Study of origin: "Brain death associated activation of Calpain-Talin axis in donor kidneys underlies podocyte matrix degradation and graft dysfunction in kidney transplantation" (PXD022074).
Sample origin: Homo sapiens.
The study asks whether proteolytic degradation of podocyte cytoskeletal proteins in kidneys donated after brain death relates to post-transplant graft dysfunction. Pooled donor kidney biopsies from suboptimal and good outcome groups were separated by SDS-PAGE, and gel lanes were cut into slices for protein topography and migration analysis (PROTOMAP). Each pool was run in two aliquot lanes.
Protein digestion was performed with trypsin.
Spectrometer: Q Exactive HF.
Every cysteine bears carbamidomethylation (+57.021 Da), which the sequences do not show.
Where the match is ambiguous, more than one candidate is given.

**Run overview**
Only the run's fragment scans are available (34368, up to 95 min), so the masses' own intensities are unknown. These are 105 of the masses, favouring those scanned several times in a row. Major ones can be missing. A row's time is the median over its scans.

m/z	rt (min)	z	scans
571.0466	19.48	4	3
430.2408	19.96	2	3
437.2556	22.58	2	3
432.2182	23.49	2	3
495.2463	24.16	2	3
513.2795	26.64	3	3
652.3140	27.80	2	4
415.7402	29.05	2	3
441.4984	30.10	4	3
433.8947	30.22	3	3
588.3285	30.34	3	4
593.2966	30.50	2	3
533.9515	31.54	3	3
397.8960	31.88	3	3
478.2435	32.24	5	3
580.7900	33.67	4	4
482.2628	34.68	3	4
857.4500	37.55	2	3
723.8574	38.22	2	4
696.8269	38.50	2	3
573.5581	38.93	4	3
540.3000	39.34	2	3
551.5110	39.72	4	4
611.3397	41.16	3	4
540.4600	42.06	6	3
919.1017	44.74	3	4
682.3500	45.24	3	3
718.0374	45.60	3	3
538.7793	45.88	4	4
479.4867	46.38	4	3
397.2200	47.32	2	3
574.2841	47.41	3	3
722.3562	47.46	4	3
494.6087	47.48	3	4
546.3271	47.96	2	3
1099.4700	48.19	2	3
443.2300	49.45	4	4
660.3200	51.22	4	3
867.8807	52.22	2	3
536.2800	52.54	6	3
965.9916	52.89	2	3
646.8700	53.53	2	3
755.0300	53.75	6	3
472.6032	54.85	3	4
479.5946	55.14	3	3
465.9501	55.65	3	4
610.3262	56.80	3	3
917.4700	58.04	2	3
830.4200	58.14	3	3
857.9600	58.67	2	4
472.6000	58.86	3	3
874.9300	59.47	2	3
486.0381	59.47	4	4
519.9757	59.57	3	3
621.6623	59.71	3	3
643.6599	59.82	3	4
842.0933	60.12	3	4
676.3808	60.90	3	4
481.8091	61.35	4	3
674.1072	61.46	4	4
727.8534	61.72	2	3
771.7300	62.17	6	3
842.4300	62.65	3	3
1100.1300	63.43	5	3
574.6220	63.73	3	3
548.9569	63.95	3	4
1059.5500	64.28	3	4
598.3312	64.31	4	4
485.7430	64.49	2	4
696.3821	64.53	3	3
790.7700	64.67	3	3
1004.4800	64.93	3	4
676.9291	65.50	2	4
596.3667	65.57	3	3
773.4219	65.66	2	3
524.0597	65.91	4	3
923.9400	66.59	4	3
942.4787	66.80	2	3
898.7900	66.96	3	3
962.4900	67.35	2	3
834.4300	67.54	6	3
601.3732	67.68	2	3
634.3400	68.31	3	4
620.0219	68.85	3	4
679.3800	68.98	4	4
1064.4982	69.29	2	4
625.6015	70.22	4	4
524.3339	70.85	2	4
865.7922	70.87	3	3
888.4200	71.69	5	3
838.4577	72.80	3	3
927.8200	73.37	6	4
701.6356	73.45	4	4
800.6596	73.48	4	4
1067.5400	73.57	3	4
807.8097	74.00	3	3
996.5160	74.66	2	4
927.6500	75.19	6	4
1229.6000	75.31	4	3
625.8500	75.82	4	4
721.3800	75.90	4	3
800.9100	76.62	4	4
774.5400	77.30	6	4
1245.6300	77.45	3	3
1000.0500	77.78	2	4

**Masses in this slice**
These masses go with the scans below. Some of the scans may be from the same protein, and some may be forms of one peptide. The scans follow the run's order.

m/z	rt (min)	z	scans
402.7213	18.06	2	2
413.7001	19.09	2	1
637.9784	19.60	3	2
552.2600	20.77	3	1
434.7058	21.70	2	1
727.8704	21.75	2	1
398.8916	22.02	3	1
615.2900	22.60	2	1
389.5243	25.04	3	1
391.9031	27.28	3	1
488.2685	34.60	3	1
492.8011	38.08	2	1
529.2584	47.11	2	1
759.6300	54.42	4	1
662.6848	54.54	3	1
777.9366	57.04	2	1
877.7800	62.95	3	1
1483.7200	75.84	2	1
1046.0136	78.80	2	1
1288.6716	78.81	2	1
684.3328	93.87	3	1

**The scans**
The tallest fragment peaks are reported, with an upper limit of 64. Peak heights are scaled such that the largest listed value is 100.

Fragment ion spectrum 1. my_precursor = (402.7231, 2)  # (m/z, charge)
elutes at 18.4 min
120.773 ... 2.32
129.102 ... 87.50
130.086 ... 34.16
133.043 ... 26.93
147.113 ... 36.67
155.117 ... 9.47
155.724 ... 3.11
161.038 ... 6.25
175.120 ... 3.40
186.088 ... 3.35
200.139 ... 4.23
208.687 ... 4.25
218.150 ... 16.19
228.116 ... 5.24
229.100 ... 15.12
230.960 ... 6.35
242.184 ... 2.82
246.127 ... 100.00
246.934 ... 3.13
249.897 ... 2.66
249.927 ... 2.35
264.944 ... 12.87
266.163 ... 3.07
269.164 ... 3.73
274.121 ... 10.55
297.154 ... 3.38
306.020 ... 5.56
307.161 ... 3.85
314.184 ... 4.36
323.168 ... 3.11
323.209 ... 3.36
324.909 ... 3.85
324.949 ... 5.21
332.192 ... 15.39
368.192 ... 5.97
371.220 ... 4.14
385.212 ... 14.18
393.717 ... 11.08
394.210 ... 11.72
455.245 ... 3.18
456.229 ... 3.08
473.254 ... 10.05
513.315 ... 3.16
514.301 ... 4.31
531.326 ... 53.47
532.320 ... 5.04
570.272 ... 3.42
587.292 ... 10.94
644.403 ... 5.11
First choice: CLKANAK
Certainty: confident
Other possibilities: -
Interpreted peaks:
129.102	y1-H2O
130.086	y1-NH3
133.043	a1
147.113	y1
186.088	internal AN
200.139	y2-H2O
218.150	y2
242.184	internal LK
246.127	a2
266.163	y5++
274.121	b2
314.184	y3-H2O
332.192	y3
393.717	prec-H2O++
394.210	prec-NH3++
455.245	b4-H2O
456.229	b4-NH3
473.254	b4
514.301	y5-NH3
531.326	y5
570.272	b5-NH3
587.292	b5
644.403	y6

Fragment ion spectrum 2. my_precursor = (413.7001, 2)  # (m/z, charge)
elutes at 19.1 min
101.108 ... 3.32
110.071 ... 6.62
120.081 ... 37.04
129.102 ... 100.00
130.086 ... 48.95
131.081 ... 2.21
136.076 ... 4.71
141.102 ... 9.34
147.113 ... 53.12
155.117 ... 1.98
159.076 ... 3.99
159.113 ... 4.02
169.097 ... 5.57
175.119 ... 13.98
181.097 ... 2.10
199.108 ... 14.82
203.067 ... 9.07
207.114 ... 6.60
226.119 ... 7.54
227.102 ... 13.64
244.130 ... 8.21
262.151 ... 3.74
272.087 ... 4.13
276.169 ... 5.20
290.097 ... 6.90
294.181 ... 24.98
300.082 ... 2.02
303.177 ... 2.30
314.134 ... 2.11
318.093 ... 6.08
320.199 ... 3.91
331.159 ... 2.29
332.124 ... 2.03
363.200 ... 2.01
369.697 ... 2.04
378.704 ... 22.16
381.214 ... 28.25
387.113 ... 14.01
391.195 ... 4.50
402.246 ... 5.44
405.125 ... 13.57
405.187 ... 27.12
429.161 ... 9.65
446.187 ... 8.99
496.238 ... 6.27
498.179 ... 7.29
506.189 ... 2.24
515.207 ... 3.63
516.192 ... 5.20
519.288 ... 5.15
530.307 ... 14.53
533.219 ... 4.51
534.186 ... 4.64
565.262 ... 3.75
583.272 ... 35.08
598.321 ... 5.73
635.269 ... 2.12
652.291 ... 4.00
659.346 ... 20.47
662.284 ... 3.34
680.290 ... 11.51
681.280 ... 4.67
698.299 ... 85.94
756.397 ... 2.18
First choice: KDSDSFK
Certainty: confident
Other possibilities: -
Interpreted peaks:
101.108	a1
120.081	imm. F
129.102	y1-H2O
130.086	y1-NH3
147.113	y1
203.067	internal DS
226.119	b2-H2O
227.102	b2-NH3
244.130	b2
272.087	internal SDS-H2O
276.169	y2-H2O
290.097	internal SDS
294.181	y2
300.082	internal DSD-H2O
314.134	b3-NH3
318.093	internal DSD
331.159	b3
363.200	y3-H2O
381.214	y3
405.125	internal DSDS
405.187	prec-NH3++
429.161	b4-NH3
446.187	b4
496.238	y4
515.207	b5-H2O
516.192	b5-NH3
533.219	b5
565.262	y5-H2O
583.272	y5
652.291	a6
662.284	b6-H2O
680.290	b6
681.280	y6-NH3
698.299	y6

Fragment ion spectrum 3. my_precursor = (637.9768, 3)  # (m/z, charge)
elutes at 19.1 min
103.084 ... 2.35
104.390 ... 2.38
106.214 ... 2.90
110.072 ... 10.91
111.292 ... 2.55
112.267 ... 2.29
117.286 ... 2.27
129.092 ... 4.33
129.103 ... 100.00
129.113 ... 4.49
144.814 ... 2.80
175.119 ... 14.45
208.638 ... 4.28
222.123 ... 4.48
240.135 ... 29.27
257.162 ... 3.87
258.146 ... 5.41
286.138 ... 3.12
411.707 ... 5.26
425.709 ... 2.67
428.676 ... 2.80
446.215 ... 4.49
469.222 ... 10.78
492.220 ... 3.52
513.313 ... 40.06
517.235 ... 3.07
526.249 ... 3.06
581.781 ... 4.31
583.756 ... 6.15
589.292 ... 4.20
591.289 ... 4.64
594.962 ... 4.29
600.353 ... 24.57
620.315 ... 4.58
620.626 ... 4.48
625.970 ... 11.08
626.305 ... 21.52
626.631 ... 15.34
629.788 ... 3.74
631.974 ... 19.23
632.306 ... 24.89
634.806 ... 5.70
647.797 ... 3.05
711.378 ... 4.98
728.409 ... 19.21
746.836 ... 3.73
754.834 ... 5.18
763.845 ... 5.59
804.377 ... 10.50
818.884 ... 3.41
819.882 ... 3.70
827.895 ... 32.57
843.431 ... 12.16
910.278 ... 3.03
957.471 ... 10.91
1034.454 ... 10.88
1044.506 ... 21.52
First choice: EKKEESHSNDQSPQIR
Certainty: confident
Other possibilities: -
Interpreted peaks:
110.072	imm. H
129.113	imm. R
175.119	y1
208.638	y3++
240.135	b2-H2O
257.162	y4++
258.146	b2
425.709	b7-H2O++
469.222	b8-H2O++
513.313	y4
526.249	b9-H2O++
583.756	b10-H2O++
591.289	y10++
594.962	y15+++
600.353	y5
626.305	b5-H2O
631.974	prec-H2O+++
632.306	prec-NH3+++
634.806	y11++
647.797	b11-H2O++
711.378	y6-NH3
728.409	y6
754.834	y13-H2O++
763.845	y13++
818.884	y14-H2O++
827.895	y14++
843.431	y7
957.471	y8
1044.506	y9

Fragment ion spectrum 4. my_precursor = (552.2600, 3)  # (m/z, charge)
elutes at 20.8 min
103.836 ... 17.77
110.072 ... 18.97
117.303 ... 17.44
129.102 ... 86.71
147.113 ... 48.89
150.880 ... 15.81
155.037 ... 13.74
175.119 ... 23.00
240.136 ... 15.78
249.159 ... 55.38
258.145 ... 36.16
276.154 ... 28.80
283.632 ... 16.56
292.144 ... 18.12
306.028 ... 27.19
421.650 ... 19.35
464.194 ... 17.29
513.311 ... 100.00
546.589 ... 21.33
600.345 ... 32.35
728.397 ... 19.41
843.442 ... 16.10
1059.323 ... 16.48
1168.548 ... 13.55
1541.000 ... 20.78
Against scan 3, the neutral mass is about 257.15 Da lighter. The peaks in common include scan 3's y1, y4, y5 and y6.
First choice: KEESHSNDQSPQIR
Certainty: fairly confident
Other possibilities: -
Interpreted peaks:
110.072	imm. H
175.119	y1
240.136	b2-H2O
258.145	b2
464.194	b8++
513.311	y4
546.589	prec-NH3+++
600.345	y5
728.397	y6

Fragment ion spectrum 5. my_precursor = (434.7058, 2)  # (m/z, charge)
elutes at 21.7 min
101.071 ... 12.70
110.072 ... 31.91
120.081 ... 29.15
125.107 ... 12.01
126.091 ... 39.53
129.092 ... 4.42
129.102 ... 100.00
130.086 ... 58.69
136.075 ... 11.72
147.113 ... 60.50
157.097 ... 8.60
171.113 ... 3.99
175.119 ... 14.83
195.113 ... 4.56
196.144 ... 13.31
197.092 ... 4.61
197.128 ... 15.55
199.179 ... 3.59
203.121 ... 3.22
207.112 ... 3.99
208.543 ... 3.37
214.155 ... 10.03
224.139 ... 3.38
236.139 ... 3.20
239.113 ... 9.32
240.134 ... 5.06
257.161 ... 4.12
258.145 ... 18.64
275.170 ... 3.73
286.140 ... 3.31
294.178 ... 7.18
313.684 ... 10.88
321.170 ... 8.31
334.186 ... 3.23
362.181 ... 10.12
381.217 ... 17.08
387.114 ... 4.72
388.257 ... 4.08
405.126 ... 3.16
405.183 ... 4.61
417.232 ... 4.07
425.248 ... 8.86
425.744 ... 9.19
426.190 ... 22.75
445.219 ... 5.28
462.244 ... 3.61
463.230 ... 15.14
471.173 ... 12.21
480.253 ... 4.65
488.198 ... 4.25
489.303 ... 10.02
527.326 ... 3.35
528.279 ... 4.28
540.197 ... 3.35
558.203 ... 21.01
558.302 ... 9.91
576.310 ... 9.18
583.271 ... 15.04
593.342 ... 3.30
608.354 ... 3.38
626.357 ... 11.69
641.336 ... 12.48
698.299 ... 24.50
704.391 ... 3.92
Compared with scan 2, the neutral mass is about 42.01 Da heavier. Recurring here: scan 2's y1, y2, y3, y5 and y6. Moved by the same mass: scan 2's b2 to 286.140, b4 to 488.198.
First choice: (ac)-KDSDSFK
Certainty: fairly confident
Other possibilities: -
Interpreted peaks:
120.081	imm. F
129.102	y1-H2O
130.086	y1-NH3
147.113	y1
171.113	b1
258.145	a2
286.140	b2
294.178	y2
381.217	y3
405.126	internal DSDS
426.190	prec-NH3++
471.173	b4-NH3
488.198	b4
558.203	b5-NH3
583.271	y5
698.299	y6

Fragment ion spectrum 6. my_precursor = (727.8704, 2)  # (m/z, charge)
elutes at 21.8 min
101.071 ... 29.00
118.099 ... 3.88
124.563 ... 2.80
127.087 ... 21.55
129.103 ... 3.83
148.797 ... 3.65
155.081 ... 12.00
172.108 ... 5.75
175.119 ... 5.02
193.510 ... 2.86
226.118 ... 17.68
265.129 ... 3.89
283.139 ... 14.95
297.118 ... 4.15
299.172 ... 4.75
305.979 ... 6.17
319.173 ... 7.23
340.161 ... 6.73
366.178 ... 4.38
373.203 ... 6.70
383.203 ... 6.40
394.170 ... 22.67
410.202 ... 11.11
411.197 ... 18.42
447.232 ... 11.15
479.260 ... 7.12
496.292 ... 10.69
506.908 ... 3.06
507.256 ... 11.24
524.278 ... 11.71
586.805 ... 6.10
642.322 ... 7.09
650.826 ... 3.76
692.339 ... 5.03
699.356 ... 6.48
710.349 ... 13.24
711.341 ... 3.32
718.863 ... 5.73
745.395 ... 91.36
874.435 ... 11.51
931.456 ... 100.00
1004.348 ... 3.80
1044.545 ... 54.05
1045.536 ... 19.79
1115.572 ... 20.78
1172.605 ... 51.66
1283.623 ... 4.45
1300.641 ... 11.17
First choice: (ac)-AEPALLPAAQM(ox)ER
Certainty: fairly confident
Other possibilities: -
Interpreted peaks:
101.071	imm. Q
175.119	y1
524.278	b5
718.863	prec-H2O++
931.456	y8
1044.545	y9
1115.572	y10

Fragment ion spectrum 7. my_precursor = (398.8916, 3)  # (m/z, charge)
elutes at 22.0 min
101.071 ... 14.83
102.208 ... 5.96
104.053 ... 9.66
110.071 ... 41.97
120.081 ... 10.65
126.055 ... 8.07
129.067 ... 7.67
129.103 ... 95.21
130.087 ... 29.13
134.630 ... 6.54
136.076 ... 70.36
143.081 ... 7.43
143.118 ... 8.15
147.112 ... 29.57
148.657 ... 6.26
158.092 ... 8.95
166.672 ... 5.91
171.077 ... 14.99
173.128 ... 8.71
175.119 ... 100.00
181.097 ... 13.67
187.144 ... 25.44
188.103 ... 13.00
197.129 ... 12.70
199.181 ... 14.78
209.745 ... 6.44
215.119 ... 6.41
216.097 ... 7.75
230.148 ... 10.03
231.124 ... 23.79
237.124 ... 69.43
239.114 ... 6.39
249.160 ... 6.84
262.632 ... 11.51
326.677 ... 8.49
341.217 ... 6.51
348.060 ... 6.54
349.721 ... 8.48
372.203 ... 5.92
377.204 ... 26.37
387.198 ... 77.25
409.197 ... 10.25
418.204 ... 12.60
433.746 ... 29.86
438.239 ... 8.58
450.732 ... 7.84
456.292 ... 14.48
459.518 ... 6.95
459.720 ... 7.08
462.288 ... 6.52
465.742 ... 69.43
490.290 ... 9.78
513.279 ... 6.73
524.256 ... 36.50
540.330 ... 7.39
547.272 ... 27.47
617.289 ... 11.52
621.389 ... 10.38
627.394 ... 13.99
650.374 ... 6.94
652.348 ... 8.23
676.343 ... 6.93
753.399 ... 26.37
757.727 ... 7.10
First choice: NTLITKHPDR
Certainty: confident
Other possibilities: -
Interpreted peaks:
110.071	imm. H
158.092	y1-NH3
175.119	y1
188.103	a2
216.097	b2
262.632	y4++
326.677	y5++
377.204	y6++
387.198	y3
433.746	y7++
490.290	y8++
524.256	y4
652.348	y5
753.399	y6

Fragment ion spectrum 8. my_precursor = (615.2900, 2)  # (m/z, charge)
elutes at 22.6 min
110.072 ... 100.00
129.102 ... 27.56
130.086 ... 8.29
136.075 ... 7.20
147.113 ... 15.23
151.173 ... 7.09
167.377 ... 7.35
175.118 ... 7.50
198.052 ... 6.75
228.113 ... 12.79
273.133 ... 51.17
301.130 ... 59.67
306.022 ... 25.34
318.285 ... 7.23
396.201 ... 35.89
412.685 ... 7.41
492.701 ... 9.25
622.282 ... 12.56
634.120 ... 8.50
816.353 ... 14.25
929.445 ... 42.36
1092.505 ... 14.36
First choice: HYLGHTDCVK
Certainty: confident
Other possibilities: -
Interpreted peaks:
110.072	imm. H
129.102	y1-H2O
130.086	y1-NH3
136.075	imm. Y
147.113	y1
273.133	a2
301.130	b2
396.201	b3-H2O
412.685	b7++
492.701	b8++
622.282	y5
816.353	y7
929.445	y8
1092.505	y9

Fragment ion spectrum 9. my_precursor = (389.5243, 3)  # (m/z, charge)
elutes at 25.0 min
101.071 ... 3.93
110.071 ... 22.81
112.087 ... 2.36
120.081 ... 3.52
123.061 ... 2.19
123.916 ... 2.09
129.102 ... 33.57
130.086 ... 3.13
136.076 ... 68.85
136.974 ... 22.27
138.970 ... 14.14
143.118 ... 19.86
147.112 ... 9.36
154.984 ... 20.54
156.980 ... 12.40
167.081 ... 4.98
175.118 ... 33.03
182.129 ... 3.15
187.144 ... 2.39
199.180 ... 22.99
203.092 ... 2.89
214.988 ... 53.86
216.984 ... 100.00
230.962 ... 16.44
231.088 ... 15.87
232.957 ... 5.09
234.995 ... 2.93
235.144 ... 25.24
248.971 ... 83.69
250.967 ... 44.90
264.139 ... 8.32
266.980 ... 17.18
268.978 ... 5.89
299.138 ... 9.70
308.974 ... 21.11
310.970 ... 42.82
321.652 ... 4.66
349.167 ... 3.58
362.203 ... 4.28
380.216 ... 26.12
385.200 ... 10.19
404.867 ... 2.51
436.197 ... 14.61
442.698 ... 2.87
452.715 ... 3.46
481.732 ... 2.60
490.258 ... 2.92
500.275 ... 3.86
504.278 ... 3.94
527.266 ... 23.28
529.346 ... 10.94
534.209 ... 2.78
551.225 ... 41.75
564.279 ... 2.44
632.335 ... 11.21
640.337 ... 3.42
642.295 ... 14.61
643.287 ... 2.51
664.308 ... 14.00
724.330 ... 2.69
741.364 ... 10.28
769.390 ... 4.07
First choice: VYYVDHNTR
Certainty: confident
Other possibilities: -
Interpreted peaks:
110.071	imm. H
112.087	imm. R-NH3
136.076	imm. Y
175.118	y1
235.144	a2
264.139	y4++
321.652	y5++
452.715	y7++
527.266	y4
642.295	y5
724.330	y6-NH3
741.364	y6

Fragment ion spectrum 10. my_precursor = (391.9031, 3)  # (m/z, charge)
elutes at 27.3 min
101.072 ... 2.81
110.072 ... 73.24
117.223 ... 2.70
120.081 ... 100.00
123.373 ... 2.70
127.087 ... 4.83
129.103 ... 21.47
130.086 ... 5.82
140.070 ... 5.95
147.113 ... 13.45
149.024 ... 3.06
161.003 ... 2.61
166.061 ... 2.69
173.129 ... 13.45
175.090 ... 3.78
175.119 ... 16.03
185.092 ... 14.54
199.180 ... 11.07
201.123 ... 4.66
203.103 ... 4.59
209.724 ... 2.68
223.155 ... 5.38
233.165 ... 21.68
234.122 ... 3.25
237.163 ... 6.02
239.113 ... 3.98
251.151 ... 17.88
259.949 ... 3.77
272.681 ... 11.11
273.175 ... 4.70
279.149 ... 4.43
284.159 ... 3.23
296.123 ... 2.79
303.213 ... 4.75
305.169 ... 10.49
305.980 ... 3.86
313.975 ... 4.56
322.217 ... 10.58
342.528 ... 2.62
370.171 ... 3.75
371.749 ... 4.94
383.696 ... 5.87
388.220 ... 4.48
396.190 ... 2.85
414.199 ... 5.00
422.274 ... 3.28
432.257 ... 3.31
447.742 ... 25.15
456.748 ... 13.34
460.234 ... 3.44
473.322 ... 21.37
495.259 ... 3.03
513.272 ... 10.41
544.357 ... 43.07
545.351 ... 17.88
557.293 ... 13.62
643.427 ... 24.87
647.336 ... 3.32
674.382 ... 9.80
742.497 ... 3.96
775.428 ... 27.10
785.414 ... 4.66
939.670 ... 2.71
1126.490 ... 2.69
First choice: QTTTVVAGIKR
Certainty: confident
Other possibilities: -
Interpreted peaks:
101.072	a1
175.119	y1
237.163	y4++
272.681	y5++
303.213	y2
322.217	y6++
371.749	y7++
414.199	b4-H2O
422.274	y8++
473.322	y4
513.272	b5-H2O
544.357	y5
643.427	y6
742.497	y7

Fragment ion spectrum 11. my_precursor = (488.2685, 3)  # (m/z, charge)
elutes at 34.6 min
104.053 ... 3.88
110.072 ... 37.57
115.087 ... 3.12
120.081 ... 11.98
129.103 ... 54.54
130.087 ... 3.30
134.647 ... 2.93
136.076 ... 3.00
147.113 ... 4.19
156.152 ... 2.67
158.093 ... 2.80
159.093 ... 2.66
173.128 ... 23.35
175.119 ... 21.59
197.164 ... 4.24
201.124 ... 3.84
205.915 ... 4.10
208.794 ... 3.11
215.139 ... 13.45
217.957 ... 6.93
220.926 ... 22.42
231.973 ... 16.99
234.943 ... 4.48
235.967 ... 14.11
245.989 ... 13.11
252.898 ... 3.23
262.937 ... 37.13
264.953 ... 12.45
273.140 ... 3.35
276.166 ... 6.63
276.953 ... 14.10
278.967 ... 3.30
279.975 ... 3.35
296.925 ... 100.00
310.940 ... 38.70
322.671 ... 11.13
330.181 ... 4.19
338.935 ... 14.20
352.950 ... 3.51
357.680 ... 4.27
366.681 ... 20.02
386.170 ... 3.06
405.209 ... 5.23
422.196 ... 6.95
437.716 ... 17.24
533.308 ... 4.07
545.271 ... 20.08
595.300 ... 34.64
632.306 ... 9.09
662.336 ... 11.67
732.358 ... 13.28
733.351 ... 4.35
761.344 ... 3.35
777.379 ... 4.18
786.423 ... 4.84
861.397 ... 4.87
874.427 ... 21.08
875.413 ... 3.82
First choice: KIFSIPDEKETR
Certainty: confident
Other possibilities: -
Interpreted peaks:
120.081	imm. F
158.093	y1-NH3
175.119	y1
276.166	y2
322.671	y5-H2O++
405.209	y3
437.716	y7++
533.308	y4
777.379	y6
874.427	y7

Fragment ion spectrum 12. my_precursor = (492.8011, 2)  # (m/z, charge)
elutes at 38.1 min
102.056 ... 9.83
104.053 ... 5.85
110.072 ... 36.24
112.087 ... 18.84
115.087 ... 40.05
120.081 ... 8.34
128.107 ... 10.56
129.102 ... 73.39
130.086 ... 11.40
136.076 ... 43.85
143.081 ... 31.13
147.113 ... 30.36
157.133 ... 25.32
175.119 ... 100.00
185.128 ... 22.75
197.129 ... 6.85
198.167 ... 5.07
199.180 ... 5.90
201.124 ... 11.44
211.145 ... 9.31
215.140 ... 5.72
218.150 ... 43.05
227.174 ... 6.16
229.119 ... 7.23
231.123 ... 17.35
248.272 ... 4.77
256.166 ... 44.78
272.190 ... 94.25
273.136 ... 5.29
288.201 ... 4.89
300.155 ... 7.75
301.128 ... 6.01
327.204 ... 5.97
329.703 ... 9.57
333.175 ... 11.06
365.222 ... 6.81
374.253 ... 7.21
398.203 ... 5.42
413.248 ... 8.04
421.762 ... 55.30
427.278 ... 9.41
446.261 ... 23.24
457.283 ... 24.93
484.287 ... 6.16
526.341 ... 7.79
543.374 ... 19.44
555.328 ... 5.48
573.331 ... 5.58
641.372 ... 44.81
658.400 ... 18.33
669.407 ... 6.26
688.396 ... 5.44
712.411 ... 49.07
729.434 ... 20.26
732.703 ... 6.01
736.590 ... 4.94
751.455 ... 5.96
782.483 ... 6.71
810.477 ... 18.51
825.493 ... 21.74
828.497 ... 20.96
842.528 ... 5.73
First choice: AALADVLRR
Certainty: confident
Other possibilities: -
Interpreted peaks:
112.087	imm. R-NH3
115.087	a2
143.081	b2
157.133	internal AL-CO
175.119	y1
185.128	internal AL
256.166	b3
272.190	y4++
300.155	internal LAD
327.204	b4
329.703	y5++
365.222	y6++
413.248	y7-NH3++
421.762	y7++
427.278	y3-NH3
457.283	y8++
484.287	prec-NH3++
526.341	y4-NH3
543.374	y4
641.372	y5-NH3
658.400	y5
712.411	y6-NH3
729.434	y6
782.483	a8
810.477	b8
825.493	y7-NH3
842.528	y7

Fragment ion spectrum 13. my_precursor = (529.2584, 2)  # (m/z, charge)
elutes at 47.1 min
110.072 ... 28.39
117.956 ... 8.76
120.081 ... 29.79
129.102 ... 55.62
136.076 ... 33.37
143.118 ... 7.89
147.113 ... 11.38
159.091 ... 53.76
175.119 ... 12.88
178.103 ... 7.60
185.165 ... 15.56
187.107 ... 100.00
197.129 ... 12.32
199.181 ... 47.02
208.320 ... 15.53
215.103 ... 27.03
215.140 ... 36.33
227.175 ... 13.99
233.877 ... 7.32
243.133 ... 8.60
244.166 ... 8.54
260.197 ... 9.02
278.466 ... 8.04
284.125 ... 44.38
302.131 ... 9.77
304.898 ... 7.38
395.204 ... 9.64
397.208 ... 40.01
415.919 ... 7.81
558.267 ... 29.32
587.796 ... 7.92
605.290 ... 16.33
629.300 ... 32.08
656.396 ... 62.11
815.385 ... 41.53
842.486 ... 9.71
First choice: LEWAYGYR
Certainty: confident
Other possibilities: -
Interpreted peaks:
136.076	imm. Y
159.091	imm. W
175.119	y1
215.140	a2
243.133	b2
395.204	y3
558.267	y4
629.300	y5
815.385	y6

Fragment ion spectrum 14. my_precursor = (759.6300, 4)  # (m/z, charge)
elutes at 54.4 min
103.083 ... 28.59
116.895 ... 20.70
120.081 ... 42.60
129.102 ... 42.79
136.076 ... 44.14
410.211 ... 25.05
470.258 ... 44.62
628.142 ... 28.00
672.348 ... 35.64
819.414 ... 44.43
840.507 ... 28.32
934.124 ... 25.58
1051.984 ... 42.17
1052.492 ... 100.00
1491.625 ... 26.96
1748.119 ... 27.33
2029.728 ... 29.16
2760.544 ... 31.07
First choice: GRPITM(ox)FIPSDVDNYDDIRTELPPEK picked at isotope +1
Certainty: tentative
Other possibilities: GRP(ox)ITMFIPSDVDNYDDIRTELPPEK picked at isotope +1 [doubtful]
The fragments leave the site open.
Interpreted peaks (first sequence):
120.081	imm. F
129.102	y1-H2O
136.076	imm. Y
410.211	b7++
470.258	y4
672.348	b6
819.414	b7
1051.984	y18++
1052.492	y18++ 13C

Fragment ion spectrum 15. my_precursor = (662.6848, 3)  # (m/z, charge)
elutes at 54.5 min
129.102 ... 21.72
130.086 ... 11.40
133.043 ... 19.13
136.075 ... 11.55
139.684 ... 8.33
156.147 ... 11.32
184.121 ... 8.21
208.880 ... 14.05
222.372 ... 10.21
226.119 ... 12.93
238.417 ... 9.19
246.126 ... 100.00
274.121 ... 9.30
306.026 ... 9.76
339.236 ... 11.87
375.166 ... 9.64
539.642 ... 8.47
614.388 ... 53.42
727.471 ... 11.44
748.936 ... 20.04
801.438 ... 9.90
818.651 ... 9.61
First choice: CITDPQTGLCLLPLKEK
Certainty: fairly confident
Other possibilities: -
Interpreted peaks:
129.102	y1-H2O
130.086	y1-NH3
133.043	a1
226.119	internal PQ
246.126	a2
274.121	b2
339.236	internal PLK
375.166	b3
614.388	y5
727.471	y6
748.936	y13++

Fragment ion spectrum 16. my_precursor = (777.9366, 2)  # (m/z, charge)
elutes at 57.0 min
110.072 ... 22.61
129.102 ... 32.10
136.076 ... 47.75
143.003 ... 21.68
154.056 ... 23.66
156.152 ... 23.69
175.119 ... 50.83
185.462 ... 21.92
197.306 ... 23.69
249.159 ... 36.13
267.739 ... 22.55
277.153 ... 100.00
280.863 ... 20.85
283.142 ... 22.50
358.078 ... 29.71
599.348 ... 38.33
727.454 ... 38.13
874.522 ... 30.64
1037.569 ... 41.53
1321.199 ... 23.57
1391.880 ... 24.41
First choice: YLLQYFKPVIDR
Certainty: confident
Other possibilities: -
Interpreted peaks:
136.076	imm. Y
175.119	y1
249.159	a2
277.153	b2
599.348	y5
727.454	y6
874.522	y7
1037.569	y8

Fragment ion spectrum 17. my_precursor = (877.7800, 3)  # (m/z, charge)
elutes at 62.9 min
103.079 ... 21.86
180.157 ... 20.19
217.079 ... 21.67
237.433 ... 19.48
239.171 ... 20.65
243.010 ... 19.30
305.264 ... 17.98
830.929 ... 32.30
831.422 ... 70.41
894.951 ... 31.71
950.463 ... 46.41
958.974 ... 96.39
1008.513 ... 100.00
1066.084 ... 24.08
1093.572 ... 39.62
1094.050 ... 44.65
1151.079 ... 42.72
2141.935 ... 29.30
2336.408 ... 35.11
First choice: TDLDGLVQQGYQSLNDIPDRVQR picked at isotope +1
Certainty: fairly confident
Other possibilities: -
Interpreted peaks:
217.079	b2
830.929	y14++
894.951	y15++
950.463	y16-NH3++
958.974	y16++
1008.513	y17++
1093.572	y19++
1151.079	y20++

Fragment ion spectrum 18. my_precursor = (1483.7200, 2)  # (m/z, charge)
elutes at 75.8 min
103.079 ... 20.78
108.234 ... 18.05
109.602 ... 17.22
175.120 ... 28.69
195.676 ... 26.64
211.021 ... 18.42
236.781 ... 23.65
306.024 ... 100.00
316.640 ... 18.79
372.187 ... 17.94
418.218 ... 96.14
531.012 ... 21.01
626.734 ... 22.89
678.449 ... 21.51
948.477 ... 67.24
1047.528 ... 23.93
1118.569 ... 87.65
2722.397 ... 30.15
First choice: ISGNLDSPEGGFDAIM(ox)QVAVCGSLIGWR picked at isotope +1
Certainty: tentative
Other possibilities: -
Interpreted peaks:
175.120	y1
372.187	b4
418.218	y3
948.477	y8
1047.528	y9
1118.569	y10

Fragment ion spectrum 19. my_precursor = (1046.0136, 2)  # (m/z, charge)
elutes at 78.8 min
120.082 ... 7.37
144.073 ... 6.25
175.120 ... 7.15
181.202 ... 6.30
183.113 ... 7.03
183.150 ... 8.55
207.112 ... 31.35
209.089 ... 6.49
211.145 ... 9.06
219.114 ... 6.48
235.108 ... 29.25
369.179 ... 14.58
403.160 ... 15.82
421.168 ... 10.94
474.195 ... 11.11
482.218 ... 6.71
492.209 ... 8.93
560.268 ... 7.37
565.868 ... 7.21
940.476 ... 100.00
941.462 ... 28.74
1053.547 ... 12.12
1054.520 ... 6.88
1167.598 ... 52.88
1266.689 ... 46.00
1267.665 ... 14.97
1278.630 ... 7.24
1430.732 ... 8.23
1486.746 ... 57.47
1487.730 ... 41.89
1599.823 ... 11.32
First choice: SFADALGYVNLPLTFFCR
Certainty: confident
Other possibilities: -
Interpreted peaks:
120.082	imm. F
175.120	y1
183.150	internal LP-CO
207.112	a2
211.145	internal LP
219.114	internal FA
235.108	b2
403.160	b4-H2O
421.168	b4
474.195	b5-H2O
482.218	y3
492.209	b5
940.476	y7
1053.547	y8
1167.598	y9
1266.689	y10
1486.746	y12
1599.823	y13

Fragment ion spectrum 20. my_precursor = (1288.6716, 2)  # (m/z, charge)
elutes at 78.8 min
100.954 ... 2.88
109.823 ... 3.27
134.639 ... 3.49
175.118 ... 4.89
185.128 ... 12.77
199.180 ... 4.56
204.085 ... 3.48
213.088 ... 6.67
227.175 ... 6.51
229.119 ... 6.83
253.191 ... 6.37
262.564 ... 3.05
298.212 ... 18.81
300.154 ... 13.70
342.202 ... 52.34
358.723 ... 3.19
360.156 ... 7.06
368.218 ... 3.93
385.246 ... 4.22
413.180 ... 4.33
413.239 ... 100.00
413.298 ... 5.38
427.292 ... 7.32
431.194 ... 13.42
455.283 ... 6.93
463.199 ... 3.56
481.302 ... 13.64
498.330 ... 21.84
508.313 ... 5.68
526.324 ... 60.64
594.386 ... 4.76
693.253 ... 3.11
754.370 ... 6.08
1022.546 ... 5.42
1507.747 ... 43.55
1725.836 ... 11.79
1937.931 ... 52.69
First choice: LDLIAIPDFAPGAMENWGLITYR
Certainty: fairly confident
Other possibilities: -
Interpreted peaks:
175.118	y1
185.128	internal IA
199.180	internal LI-CO
213.088	internal PD
227.175	internal LI
229.119	b2
298.212	internal LIA
342.202	b3
360.156	internal PDF
385.246	internal GLIT
413.239	internal DLIA
427.292	a4
431.194	internal PDFA
455.283	b4
498.330	a5
508.313	b5-H2O
526.324	b5
754.370	y13++
1022.546	y8
1507.747	y13
1725.836	y15
1937.931	y17

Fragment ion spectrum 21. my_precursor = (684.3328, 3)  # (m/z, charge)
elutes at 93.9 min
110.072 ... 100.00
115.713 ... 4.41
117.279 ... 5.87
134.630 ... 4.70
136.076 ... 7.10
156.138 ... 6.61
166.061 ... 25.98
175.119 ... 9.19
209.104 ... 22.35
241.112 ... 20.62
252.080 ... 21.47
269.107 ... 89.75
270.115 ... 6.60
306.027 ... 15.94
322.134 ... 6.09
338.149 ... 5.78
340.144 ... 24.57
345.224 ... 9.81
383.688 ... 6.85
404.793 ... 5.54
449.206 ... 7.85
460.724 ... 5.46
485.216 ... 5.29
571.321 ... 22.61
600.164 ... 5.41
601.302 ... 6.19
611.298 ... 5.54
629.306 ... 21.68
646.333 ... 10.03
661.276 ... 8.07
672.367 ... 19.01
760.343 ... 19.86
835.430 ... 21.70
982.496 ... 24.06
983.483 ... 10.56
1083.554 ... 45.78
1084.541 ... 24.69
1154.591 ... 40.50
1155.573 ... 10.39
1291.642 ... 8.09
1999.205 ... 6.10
First choice: MHATGYVHATFYTPEGLR
Certainty: confident
Other possibilities: -
Interpreted peaks:
110.072	imm. H
136.076	imm. Y
175.119	y1
209.104	internal HA
241.112	a2
269.107	b2
322.134	b3-H2O
340.144	b3
345.224	y3
449.206	b8++
571.321	y5
661.276	b6
672.367	y6
760.343	b7
835.430	y7
982.496	y8
1083.554	y9
1154.591	y10
1291.642	y11

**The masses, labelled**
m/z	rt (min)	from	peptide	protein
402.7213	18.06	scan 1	CLKANAK	ITGB1
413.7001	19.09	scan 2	KDSDSFK	ITGB1
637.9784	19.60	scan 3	EKKEESHSNDQSPQIR	EML4
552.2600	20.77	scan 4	KEESHSNDQSPQIR	EML4
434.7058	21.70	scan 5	(ac)-KDSDSFK	ITGB1
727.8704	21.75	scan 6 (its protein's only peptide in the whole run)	(ac)-AEPALLPAAQM(ox)ER	ARHGAP40 (rests on one peptide)
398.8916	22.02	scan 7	NTLITKHPDR	CASK
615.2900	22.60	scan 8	HYLGHTDCVK	EML4
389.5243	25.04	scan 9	VYYVDHNTR	WWP1
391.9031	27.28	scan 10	QTTTVVAGIKR	PROM1
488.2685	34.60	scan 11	KIFSIPDEKETR	USP15
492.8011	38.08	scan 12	AALADVLRR	EML4
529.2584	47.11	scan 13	LEWAYGYR	EML4
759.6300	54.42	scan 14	GRPITM(ox)FIPSDVDNYDDIRTELPPEK picked at isotope +1 (only a guess)	EML4, if the peptide is right
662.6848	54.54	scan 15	CITDPQTGLCLLPLKEK	PLEC
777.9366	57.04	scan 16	YLLQYFKPVIDR	ERAP2
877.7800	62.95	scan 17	TDLDGLVQQGYQSLNDIPDRVQR picked at isotope +1	PROM1
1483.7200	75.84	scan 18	ISGNLDSPEGGFDAIM(ox)QVAVCGSLIGWR picked at isotope +1 (uncertain)	ITGB1, if the peptide is right
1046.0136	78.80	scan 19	SFADALGYVNLPLTFFCR	SH3BP4
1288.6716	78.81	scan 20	LDLIAIPDFAPGAMENWGLITYR	ERAP2
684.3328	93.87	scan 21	MHATGYVHATFYTPEGLR	AOC1

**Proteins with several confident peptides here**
- Scans 1, 2 and 5: 2 peptides of Integrin beta-1 (ITGB1, P05556). These scans cover residues 27-33 and 438-444 of its 798 residues. Scan 18 may belong here too.
- Scans 3, 4, 8, 12 and 13: 5 peptides of Echinoderm microtubule-associated protein-like 4 (EML4, Q9HC35). These scans cover residues 43-51, 127-142, 261-268 and 304-313 of its 981 residues. Scan 14 may belong here too.
- Scans 10 and 17: 2 peptides of Prominin-1 (PROM1, O43490). These scans cover residues 351-384 of its 865 residues.
- Scans 16 and 20: 2 peptides of Endoplasmic reticulum aminopeptidase 2 (ERAP2, Q6P179). These scans cover residues 323-345 and 725-736 of its 960 residues.